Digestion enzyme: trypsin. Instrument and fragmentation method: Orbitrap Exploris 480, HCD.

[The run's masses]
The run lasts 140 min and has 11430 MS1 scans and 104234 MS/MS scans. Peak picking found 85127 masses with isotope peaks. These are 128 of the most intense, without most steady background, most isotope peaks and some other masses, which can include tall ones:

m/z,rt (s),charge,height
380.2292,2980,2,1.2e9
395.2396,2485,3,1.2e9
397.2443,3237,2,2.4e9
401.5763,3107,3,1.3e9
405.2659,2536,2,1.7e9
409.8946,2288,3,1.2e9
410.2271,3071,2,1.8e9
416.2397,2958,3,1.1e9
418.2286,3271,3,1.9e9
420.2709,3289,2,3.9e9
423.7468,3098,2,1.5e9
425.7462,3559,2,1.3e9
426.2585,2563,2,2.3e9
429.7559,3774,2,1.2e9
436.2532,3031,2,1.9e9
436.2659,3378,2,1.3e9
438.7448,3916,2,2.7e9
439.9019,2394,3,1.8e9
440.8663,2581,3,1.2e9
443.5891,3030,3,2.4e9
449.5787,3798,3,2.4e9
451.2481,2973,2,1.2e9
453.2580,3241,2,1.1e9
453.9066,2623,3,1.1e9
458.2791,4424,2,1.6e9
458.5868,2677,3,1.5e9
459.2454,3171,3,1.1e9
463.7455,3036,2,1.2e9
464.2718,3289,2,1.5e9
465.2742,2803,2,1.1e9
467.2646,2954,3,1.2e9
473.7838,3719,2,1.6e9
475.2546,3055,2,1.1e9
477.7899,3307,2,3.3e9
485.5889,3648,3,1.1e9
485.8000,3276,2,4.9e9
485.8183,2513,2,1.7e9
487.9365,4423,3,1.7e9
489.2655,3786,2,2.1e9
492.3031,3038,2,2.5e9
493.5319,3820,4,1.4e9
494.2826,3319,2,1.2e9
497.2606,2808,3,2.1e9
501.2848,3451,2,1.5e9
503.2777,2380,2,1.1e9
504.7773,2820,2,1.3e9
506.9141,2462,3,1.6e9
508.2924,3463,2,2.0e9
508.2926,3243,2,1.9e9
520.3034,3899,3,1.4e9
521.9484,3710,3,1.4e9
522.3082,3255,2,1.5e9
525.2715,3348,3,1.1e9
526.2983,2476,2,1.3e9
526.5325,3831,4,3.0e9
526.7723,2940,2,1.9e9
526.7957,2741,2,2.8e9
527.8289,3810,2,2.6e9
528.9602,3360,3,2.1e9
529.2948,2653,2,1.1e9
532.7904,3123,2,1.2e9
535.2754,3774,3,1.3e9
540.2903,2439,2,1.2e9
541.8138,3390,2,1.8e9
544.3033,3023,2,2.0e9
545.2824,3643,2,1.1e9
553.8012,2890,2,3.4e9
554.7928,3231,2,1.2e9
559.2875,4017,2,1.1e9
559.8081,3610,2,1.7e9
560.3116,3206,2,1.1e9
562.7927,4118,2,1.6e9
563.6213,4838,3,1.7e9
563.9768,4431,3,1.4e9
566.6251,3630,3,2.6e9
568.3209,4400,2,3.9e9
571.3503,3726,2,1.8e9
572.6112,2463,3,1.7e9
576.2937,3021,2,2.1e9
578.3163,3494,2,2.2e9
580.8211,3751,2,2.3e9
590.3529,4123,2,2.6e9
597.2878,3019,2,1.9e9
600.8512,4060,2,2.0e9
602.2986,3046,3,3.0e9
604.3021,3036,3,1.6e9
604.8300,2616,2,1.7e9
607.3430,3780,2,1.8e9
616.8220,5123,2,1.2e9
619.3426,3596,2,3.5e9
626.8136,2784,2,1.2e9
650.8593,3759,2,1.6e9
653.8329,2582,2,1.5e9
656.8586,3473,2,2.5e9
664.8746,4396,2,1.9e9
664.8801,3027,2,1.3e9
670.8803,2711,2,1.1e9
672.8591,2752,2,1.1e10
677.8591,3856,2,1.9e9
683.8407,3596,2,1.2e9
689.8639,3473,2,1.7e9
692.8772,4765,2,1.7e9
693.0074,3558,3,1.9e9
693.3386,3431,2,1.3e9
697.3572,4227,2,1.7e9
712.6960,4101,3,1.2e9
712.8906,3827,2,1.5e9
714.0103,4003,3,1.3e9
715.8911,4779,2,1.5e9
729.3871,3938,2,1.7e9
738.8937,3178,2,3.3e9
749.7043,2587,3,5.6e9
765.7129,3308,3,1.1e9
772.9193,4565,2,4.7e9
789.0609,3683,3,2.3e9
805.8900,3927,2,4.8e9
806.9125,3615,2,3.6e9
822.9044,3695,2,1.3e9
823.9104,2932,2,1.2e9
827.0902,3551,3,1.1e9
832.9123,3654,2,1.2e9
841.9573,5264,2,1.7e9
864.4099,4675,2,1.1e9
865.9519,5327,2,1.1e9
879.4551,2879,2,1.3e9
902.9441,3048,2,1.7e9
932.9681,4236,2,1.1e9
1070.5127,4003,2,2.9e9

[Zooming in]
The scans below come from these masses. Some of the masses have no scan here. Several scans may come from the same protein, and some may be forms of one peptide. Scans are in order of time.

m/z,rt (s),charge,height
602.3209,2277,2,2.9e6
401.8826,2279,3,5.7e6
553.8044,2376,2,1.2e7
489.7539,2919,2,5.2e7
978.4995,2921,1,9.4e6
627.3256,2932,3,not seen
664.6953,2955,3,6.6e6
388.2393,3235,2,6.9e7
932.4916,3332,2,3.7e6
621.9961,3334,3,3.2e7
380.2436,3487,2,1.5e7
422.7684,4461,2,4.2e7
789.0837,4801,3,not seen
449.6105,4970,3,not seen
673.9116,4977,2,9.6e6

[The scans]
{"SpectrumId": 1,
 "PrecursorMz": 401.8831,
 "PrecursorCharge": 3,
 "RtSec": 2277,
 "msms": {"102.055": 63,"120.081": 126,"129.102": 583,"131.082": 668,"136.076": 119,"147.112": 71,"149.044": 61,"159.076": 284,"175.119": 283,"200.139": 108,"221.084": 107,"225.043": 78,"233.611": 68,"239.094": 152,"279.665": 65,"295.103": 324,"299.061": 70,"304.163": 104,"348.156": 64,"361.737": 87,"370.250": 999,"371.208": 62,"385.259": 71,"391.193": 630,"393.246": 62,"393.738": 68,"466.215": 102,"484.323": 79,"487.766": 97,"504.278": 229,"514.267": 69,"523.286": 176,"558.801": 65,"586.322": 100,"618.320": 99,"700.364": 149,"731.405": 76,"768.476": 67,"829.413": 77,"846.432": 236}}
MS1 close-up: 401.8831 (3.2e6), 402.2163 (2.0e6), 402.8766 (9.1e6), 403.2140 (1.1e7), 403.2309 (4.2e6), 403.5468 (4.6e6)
Peak annotations: y1 +R at 175.119; y2 +E at 304.163; y3 +S at 391.193; y4 +I at 504.278; y5 +N at 618.320; y6 +L at 731.405; y7 +D at 846.432; y8++ +K at 487.766; y9++ +A at 523.286; y10++ +A at 558.801; b2 +SA at 159.076; b6 at 586.322; b7 +N at 700.364; y7-NH3 at 829.413; a2 at 131.082; internal AK at 200.139; immonium E at 102.055
Best match: SAAKDLNISER
Confidence in the match: 99%
Protein: Nitric oxide reductase transcription regulator NorR2 (norR2, A0A6N2XDZ1, Bacteroides intestinalis)

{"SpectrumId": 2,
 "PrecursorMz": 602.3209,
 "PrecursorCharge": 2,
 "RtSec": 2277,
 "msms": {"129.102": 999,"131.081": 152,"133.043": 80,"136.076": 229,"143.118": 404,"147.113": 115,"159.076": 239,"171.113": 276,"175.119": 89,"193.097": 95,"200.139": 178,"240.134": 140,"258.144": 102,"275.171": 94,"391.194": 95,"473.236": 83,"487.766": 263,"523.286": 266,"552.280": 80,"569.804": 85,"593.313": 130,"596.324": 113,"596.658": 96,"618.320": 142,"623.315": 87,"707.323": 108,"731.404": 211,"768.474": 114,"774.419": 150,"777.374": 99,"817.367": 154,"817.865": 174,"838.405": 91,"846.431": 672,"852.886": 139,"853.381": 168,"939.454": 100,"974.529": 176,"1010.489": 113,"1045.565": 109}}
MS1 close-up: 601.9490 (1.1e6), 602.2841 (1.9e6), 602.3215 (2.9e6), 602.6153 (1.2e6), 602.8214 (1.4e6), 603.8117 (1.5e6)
The same neutral mass as scan 1, in a different charge state and at about the same time. The peaks in common include that scan's b2, y1, y3, y5, y6, y7, y8++ and y9++.
Peak annotations: y1 +R at 175.119; y3 +SE at 391.194; y5 +NI at 618.320; y6 +L at 731.404; y7 +D at 846.431; y8 +K at 974.529; y8++ at 487.766; y9 +A at 1045.565; y9++ at 523.286; b2 +SA at 159.076; b5 +AKD at 473.236; a2 at 131.081; prec-H2O++ at 593.313
Best match: SAAKDLNISER
Confidence in the match: 99%
Protein: Nitric oxide reductase transcription regulator NorR2 (norR2, A0A6N2XDZ1, Bacteroides intestinalis)
Likely co-fragmented peptide: VAGYC[Carbamidomethyl]DKATGSAAYNQK [z=3] - y1 at 147.113; b2 at 171.113; y2 at 275.171; y4 at 552.280; y5 at 623.315; y8 at 838.405; y9 at 939.454; y10 at 1010.489

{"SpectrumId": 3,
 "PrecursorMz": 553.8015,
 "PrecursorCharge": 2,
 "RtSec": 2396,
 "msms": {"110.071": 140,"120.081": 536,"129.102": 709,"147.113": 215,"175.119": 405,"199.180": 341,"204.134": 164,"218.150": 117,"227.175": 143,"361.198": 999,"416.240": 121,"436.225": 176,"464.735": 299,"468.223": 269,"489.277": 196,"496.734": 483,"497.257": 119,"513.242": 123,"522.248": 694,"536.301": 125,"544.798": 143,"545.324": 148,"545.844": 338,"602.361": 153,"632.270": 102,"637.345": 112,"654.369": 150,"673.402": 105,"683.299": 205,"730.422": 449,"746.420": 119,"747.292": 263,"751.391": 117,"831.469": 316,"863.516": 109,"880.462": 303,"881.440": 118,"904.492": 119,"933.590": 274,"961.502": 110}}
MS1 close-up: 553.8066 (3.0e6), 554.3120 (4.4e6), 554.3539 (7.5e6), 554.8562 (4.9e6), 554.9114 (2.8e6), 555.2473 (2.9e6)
Peak annotations: y1 +K at 147.113; y4 +GER at 489.277; y5 +I at 602.361; y6 +A at 673.402; y7 +G at 730.422; y8 +T at 831.469; y8++ at 416.240; y1-H2O at 129.102; y9-NH3 at 961.502; prec-H2O++ at 544.798; immonium F at 120.081
Best match: GAFTGAIGERK
Confidence in the match: 99%
Protein: Nitric oxide reductase transcription regulator NorR2 (norR2, A0A6N2XDZ1, Bacteroides intestinalis)

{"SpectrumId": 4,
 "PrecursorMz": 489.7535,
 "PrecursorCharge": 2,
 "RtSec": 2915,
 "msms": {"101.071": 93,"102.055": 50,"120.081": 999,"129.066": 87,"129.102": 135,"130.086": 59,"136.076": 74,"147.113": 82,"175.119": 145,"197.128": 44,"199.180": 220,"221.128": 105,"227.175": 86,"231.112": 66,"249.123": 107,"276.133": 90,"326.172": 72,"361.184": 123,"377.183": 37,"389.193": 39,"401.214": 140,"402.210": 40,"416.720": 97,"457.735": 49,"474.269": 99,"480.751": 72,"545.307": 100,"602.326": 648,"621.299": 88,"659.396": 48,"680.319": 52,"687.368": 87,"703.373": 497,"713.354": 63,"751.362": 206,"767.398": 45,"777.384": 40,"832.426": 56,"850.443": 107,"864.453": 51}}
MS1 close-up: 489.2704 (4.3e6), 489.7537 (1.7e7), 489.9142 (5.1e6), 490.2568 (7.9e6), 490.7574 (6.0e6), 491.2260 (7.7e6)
Compared with scan 3, this peptide measures about 128.10 Da lighter. Shifted by that mass: that scan's y4 to 361.184 (y3 here), y5 to 474.269 (y4 here), y6 to 545.307 (y5 here), y7 to 602.326 (y6 here), y8 to 703.373 (y7 here).
Peak annotations: y1 +R at 175.119; y3 +GE at 361.184; y4 +I at 474.269; y5 +A at 545.307; y6 +G at 602.326; y7 +T at 703.373; y8 +F at 850.443; b2 +GA at 129.066; b3 +F at 276.133; b4 +T at 377.183; y8-H2O at 832.426; y8-H2O++ at 416.720; a2 at 101.071; prec-H2O++ at 480.751; internal FT-CO at 221.128; internal FT-H2O at 231.112; internal FT at 249.123; immonium E at 102.055; immonium F at 120.081
Best match: GAFTGAIGER
Confidence in the match: 99%
Protein: Nitric oxide reductase transcription regulator NorR2 (norR2, A0A6N2XDZ1, Bacteroides intestinalis)

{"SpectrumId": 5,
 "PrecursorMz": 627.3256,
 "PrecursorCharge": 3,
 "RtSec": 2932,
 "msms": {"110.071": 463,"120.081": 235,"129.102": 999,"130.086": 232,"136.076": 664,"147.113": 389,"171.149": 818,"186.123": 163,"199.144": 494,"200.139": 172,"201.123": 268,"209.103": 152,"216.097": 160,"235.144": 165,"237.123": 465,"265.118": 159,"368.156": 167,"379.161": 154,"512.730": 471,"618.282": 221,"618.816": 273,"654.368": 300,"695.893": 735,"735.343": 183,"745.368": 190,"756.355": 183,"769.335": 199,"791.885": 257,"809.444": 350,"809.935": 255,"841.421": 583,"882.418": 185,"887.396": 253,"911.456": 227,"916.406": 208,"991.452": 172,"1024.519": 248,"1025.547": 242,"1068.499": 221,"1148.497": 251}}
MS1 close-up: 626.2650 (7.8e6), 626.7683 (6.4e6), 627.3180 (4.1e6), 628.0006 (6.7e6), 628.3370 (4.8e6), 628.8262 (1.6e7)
Peak annotations: y1 +K at 147.113; y10 at 1148.497; y13++ +LAH at 735.343; y14++ +L at 791.885; y15++ +V at 841.421; b2 +VV at 199.144; y1-H2O at 129.102; y1-NH3 at 130.086; a2 at 171.149; immonium H at 110.071
Best match: VVVLLAHPNM[Oxidation]ENSQANK
Confidence in the match: 90%
Protein: General stress protein 14 (ywrO, A0A6N2TTR9, Bacteroides intestinalis)

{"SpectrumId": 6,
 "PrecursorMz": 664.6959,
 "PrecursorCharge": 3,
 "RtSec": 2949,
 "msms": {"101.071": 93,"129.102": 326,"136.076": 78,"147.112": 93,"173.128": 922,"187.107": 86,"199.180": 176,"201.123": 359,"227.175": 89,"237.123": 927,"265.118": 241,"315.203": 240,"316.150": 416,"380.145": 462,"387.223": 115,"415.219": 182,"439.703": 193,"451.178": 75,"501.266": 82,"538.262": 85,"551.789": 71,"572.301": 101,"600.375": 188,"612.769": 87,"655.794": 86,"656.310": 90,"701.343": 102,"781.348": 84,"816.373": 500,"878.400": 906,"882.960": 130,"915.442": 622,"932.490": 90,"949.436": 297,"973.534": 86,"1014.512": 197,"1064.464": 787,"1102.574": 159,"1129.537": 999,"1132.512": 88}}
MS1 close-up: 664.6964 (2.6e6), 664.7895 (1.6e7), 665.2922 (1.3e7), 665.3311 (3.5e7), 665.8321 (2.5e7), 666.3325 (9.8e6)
Peak annotations: y1 +K at 147.112; y10 at 1132.512; y16++ at 882.960; y17++ +V at 932.490; y1-H2O at 129.102; immonium Q at 101.071
Best match: KVVVLLAHPNMENSQANK
Confidence in the match: 60%
Protein: General stress protein 14 (ywrO, A0A6N2TTR9, Bacteroides intestinalis), if the peptide is right
Likely co-fragmented peptide: TVDVVDEAGEPAK [z=2] - b2 at 201.123; y3 at 315.203; b3 at 316.150; b4 at 415.219; y5 at 501.266; y6 at 572.301; y7 at 701.343; y8 at 816.373; y9 at 915.442; y10 at 1014.512; y11 at 1129.537

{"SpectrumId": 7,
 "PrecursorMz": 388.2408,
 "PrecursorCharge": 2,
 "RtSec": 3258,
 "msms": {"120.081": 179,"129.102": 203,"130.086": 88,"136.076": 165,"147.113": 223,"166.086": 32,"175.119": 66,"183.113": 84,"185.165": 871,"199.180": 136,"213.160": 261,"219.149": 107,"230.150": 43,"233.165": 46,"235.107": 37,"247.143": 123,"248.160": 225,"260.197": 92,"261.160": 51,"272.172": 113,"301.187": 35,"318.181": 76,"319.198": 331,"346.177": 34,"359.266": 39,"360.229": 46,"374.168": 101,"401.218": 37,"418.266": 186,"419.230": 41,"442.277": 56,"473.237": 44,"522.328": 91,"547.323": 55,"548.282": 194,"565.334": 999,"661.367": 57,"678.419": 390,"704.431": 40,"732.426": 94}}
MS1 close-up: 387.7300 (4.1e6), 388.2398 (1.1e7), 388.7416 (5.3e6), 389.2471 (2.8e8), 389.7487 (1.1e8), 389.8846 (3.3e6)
Peak annotations: y1 +K at 147.113; y2 +T at 248.160; y3 +A at 319.198; y4 +V at 418.266; y1-H2O at 129.102; y1-NH3 at 130.086; y2-H2O at 230.150; y3-H2O at 301.187; a2 at 199.180
Best match: IIMVATK
Confidence in the match: 80%

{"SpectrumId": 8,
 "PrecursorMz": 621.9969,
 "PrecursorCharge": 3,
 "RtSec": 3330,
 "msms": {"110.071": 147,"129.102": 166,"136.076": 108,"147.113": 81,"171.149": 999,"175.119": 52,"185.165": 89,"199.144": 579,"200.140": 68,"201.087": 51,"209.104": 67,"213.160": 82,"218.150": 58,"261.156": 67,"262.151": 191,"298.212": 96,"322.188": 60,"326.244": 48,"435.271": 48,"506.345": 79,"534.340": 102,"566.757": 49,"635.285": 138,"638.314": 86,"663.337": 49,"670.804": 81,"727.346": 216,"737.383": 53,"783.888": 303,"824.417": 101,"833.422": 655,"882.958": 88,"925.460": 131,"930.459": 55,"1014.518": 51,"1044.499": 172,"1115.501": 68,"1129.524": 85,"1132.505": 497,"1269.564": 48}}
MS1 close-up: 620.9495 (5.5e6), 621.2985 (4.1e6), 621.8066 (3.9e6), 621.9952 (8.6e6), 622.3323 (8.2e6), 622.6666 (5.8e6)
Compared with scan 5, the neutral mass is about 15.99 Da lighter. Shared peaks include scan 5's b2 and y1. Moved by the same mass, divided by the ion's charge: that scan's y10 to 1132.505, y13++ to 727.346, y14++ to 783.888, y15++ to 833.422.
Peak annotations: y1 +K at 147.113; y2 +N at 261.156; y10 at 1132.505; y10++ at 566.757; y11 +H at 1269.564; y11++ at 635.285; y12++ +A at 670.804; y13++ +L at 727.346; y14++ +L at 783.888; y15++ +V at 833.422; y16++ +V at 882.958; b2 +VV at 199.144; b3 +V at 298.212; y1-H2O at 129.102; y15-H2O++ at 824.417; a2 at 171.149; internal VL-CO at 185.165; internal AH at 209.104; internal VL at 213.160; internal LAH at 322.188; internal VLL at 326.244; internal LLAH at 435.271; immonium H at 110.071
Best match: VVVLLAHPNMENSQANK
Confidence in the match: 99%
Protein: General stress protein 14 (ywrO, A0A6N2TTR9, Bacteroides intestinalis)
Likely co-fragmented peptide: IGM[Oxidation]TSVFSAEGK [z=2] - y6 at 638.314; y7 at 737.383; y9 at 925.460; y11 at 1129.524

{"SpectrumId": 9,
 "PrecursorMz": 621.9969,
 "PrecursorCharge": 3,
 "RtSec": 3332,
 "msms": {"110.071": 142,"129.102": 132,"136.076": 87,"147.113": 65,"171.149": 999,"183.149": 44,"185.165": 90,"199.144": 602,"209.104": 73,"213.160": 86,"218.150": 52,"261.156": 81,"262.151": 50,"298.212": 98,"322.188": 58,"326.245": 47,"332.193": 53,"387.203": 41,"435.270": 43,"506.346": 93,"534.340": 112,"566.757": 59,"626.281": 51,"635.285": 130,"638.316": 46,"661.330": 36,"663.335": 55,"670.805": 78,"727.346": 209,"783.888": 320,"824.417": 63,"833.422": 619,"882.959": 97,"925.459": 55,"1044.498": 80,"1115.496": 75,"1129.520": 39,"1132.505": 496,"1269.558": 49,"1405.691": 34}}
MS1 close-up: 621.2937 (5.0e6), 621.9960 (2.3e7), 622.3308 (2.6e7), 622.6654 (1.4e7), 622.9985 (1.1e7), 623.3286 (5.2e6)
Same precursor as scan 8 and at about the same time. Recurring here: that scan's y10++, y11, y11++, y12++, y13++, y14++, y15++ and y16++.
Peak annotations: y1 +K at 147.113; y2 +N at 261.156; y3 +A at 332.193; y6 +NSQ at 661.330; y10 at 1132.505; y10++ at 566.757; y11 +H at 1269.558; y11++ at 635.285; y12++ +A at 670.805; y13++ +L at 727.346; y14++ +L at 783.888; y15++ +V at 833.422; y16++ +V at 882.959; b2 +VV at 199.144; b3 +V at 298.212; y1-H2O at 129.102; y11-H2O++ at 626.281; y15-H2O++ at 824.417; a2 at 171.149; internal VL-CO at 185.165; internal AH at 209.104; internal VL at 213.160; internal LAH at 322.188; internal VLL at 326.245; internal LLAH at 435.270; immonium H at 110.071
Best match: VVVLLAHPNMENSQANK
Confidence in the match: 99%
Protein: General stress protein 14 (ywrO, A0A6N2TTR9, Bacteroides intestinalis)

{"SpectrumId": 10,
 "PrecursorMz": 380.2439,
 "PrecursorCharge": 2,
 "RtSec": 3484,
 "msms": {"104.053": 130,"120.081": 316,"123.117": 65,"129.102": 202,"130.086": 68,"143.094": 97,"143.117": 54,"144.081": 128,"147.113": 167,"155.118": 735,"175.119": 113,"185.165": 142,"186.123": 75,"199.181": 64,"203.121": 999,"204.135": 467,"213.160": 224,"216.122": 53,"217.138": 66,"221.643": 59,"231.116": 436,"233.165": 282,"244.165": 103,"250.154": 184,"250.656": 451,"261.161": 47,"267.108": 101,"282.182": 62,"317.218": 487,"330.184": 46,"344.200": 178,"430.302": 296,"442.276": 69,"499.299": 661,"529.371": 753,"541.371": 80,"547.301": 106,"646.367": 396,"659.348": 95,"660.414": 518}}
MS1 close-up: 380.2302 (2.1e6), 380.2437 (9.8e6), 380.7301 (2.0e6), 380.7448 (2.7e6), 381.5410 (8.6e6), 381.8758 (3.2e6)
Peak annotations: y1 +K at 147.113; y2 +G at 204.135; y3 +I at 317.218; y4 +L at 430.302; y5 +V at 529.371; y6 +M at 660.414; b2 +VM at 231.116; b3 +V at 330.184; y1-H2O at 129.102; y1-NH3 at 130.086; y2-H2O at 186.123; a2 at 203.121; internal VL-CO at 185.165; internal VL at 213.160; internal MVL at 344.200; immonium M at 104.053
Best match: VMVLIGK
Confidence in the match: 99%
Protein: General stress protein 14 (ywrO, A0A6N2TTR9, Bacteroides intestinalis)

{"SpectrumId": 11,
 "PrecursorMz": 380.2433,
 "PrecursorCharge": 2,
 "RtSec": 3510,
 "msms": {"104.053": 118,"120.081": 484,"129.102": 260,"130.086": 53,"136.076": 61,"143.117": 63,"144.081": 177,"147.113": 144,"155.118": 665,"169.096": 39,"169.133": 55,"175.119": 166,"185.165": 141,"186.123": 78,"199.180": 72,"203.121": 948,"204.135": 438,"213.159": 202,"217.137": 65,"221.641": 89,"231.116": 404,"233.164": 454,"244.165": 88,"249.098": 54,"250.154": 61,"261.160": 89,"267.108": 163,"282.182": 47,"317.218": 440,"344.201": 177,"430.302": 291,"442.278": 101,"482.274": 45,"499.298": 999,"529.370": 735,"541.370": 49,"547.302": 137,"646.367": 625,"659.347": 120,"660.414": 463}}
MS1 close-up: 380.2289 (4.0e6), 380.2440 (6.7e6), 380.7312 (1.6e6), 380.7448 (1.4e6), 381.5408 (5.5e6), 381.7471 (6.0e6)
Same precursor as scan 10 and at about the same time. Recurring here: that scan's b2, y1, y2, y3, y4, y5 and y6.
Peak annotations: y1 +K at 147.113; y2 +G at 204.135; y3 +I at 317.218; y4 +L at 430.302; y5 +V at 529.370; y6 +M at 660.414; b2 +VM at 231.116; y1-H2O at 129.102; y1-NH3 at 130.086; y2-H2O at 186.123; a2 at 203.121; internal VL-CO at 185.165; internal VL at 213.159; internal MVL at 344.201; immonium M at 104.053
Best match: VMVLIGK
Confidence in the match: 99%
Protein: General stress protein 14 (ywrO, A0A6N2TTR9, Bacteroides intestinalis)

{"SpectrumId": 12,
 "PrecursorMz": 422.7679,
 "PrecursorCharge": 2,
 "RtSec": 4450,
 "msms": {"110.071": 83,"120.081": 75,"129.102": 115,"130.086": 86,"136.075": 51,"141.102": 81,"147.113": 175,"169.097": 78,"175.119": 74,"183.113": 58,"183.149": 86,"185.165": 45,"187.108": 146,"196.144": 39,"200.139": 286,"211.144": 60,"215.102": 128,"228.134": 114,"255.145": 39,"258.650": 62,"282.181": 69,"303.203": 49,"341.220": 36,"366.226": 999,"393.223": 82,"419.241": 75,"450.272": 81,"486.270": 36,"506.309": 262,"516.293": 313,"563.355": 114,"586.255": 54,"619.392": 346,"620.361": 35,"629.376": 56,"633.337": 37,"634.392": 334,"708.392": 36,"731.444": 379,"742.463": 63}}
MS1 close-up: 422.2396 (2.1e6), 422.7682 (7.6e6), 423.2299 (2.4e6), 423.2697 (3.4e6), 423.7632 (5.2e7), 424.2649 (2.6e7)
Peak annotations: y1 +K at 147.113; y3 +GV at 303.203; y4 +F at 450.272; y5 +L at 563.355; y6 +A at 634.392; y7 +P at 731.444; y7++ at 366.226; b2 +LP at 211.144; b3 +A at 282.181; y1-H2O at 129.102; y1-NH3 at 130.086; a2 at 183.149; internal PA-CO at 141.102; internal PA at 169.097; internal PALFG at 486.270; immonium F at 120.081
Best match: LPALFGVK
Confidence in the match: 99%
Protein: Nitric oxide reductase transcription regulator NorR2 (norR2, A0A6N2XDZ1, Bacteroides intestinalis)
Likely co-fragmented peptide: NLILFAR [z=2] - y1 at 175.119; b2 at 228.134; b3 at 341.220; y3 at 393.223; y4 at 506.309; y5 at 619.392

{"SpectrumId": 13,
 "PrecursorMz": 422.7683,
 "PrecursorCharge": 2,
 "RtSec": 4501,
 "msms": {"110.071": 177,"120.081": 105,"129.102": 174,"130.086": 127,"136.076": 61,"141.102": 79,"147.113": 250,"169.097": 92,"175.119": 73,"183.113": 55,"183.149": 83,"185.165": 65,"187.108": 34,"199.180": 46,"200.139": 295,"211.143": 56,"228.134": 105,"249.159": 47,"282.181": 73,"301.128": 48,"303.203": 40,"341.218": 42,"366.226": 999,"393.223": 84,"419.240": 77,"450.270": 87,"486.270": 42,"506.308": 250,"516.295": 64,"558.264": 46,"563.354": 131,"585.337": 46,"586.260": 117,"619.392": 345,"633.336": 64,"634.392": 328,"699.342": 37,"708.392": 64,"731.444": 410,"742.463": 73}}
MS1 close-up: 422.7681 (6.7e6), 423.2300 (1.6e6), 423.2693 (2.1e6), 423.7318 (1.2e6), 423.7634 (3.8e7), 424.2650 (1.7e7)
Same precursor as scan 12. Shared peaks include that scan's b3, y1, y3, y4, y5, y6, y7 and y7++.
Peak annotations: y1 +K at 147.113; y3 +GV at 303.203; y4 +F at 450.270; y5 +L at 563.354; y6 +A at 634.392; y7 +P at 731.444; y7++ at 366.226; b2 +LP at 211.143; b3 +A at 282.181; y1-H2O at 129.102; y1-NH3 at 130.086; a2 at 183.149; internal PA-CO at 141.102; internal PA at 169.097; internal PALFG at 486.270; internal PALFGV at 585.337; immonium F at 120.081
Best match: LPALFGVK
Confidence in the match: 99%
Protein: Nitric oxide reductase transcription regulator NorR2 (norR2, A0A6N2XDZ1, Bacteroides intestinalis)
Likely co-fragmented peptide: NLILFAR [z=2] - y1 at 175.119; b2 at 228.134; b3 at 341.218; y3 at 393.223; y4 at 506.308; y5 at 619.392

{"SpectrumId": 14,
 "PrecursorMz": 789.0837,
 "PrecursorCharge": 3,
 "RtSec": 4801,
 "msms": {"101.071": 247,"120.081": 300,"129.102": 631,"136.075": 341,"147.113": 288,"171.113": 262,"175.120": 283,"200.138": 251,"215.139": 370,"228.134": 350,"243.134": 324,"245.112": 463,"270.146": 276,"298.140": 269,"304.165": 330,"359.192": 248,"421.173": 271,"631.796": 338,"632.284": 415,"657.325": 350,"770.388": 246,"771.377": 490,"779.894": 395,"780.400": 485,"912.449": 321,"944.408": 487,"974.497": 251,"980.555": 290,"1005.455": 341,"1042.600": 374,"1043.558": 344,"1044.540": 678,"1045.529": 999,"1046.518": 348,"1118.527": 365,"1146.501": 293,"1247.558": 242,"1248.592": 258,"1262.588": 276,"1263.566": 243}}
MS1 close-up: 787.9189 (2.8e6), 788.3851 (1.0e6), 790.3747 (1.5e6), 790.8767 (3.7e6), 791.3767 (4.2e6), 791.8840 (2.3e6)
Peak annotations: y1 +R at 175.120; y8 at 944.408; y10 +TT at 1146.501; y11 +T at 1247.558; b3 +TPA at 270.146; a2 at 171.113; immonium F at 120.081; immonium Y at 136.075
Best match: TPAVAGKPLLVATTTGSEFDAYR
Confidence in the match: 60%
Protein: General stress protein 14 (ywrO, A0A6N2TTR9, Bacteroides intestinalis), if the peptide is right

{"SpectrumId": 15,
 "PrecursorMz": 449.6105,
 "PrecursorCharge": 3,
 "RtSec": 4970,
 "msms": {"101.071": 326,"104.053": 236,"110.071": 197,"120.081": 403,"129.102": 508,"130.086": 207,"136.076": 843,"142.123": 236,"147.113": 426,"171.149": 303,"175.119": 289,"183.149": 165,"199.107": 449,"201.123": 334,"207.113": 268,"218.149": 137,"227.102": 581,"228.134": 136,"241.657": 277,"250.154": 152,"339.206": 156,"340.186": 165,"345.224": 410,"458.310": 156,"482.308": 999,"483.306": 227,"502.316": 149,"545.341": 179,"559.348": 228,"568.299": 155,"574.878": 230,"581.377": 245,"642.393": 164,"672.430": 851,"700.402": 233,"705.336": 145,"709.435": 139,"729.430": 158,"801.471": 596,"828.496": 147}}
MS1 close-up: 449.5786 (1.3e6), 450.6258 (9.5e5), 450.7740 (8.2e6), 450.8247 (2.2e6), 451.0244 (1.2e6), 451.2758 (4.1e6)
Peak annotations: y1 +R at 175.119; y4 +PPL at 482.308; y4++ at 241.657; y5 +V at 581.377; y6 +Q at 709.435; b2 +LN at 228.134; immonium Q at 101.071
Best match: LNTVPIQVPPLR
Confidence in the match: 90%
Protein: Nitric oxide reductase transcription regulator NorR2 (norR2, A0A6N2XDZ1, Bacteroides intestinalis)

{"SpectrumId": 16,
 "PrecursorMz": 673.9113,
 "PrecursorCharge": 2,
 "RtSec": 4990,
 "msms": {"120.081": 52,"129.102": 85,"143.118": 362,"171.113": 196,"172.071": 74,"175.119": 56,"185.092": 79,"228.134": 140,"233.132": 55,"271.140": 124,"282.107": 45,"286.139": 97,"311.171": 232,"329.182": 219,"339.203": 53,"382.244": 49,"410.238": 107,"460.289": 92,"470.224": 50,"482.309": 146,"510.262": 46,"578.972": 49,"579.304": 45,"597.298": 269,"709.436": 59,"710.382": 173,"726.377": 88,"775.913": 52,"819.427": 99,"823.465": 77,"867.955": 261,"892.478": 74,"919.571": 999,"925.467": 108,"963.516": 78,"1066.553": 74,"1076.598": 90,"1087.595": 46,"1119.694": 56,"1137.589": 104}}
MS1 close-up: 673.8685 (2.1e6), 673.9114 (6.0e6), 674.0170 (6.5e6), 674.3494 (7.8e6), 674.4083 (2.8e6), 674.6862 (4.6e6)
Same neutral mass as scan 15, in a different charge state and at about the same time. The peaks in common include that scan's b2, y1, y4 and y6.
Peak annotations: y1 +R at 175.119; y4 +PPL at 482.309; y6 +QV at 709.436; y8 +PI at 919.571; y8++ at 460.289; y10 +TV at 1119.694; b2 +LN at 228.134; b3 +T at 329.182; b3-H2O at 311.171; b4-H2O at 410.238; internal PIQ at 339.203
Best match: LNTVPIQVPPLR
Confidence in the match: 99%
Protein: Nitric oxide reductase transcription regulator NorR2 (norR2, A0A6N2XDZ1, Bacteroides intestinalis)
Likely co-fragmented peptide: AVDPSVADKANELISTYAR [z=3] - b2 at 171.113; b3 at 286.139; b5 at 470.224; y5 at 597.298; y6 at 710.382; y7 at 823.465; y9 at 1066.553; y10 at 1137.589

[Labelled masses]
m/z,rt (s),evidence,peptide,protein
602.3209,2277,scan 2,SAAKDLNISER,norR2
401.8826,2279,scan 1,SAAKDLNISER,norR2
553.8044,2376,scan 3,GAFTGAIGERK,norR2
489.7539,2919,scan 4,GAFTGAIGER,norR2
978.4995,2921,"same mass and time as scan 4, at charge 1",GAFTGAIGER,norR2
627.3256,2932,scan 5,VVVLLAHPNM[Oxidation]ENSQANK,ywrO
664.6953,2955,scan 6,KVVVLLAHPNMENSQANK (uncertain),"ywrO, if the peptide is right"
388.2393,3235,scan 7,IIMVATK (uncertain),-
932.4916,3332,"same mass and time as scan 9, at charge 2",VVVLLAHPNMENSQANK,ywrO
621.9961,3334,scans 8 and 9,VVVLLAHPNMENSQANK,ywrO
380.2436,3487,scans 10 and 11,VMVLIGK,ywrO
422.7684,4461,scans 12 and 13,LPALFGVK,norR2
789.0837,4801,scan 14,TPAVAGKPLLVATTTGSEFDAYR (uncertain),"ywrO, if the peptide is right"
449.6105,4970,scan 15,LNTVPIQVPPLR,norR2
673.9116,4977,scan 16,LNTVPIQVPPLR,norR2

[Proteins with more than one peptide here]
- Scans 1, 2, 3, 4, 12, 13, 15 and 16: 5 peptides of Nitric oxide reductase transcription regulator NorR2 (norR2, A0A6N2XDZ1, Bacteroides intestinalis). These scans cover residues 97-107, 183-194, 276-283 and 399-409 of its 421 residues.
- Scans 5, 8, 9, 10 and 11: 2 peptides of General stress protein 14 (ywrO, A0A6N2TTR9, Bacteroides intestinalis). These scans cover residues 8-24 and 172-178 of its 185 residues. Scans 6 and 14 may belong here too.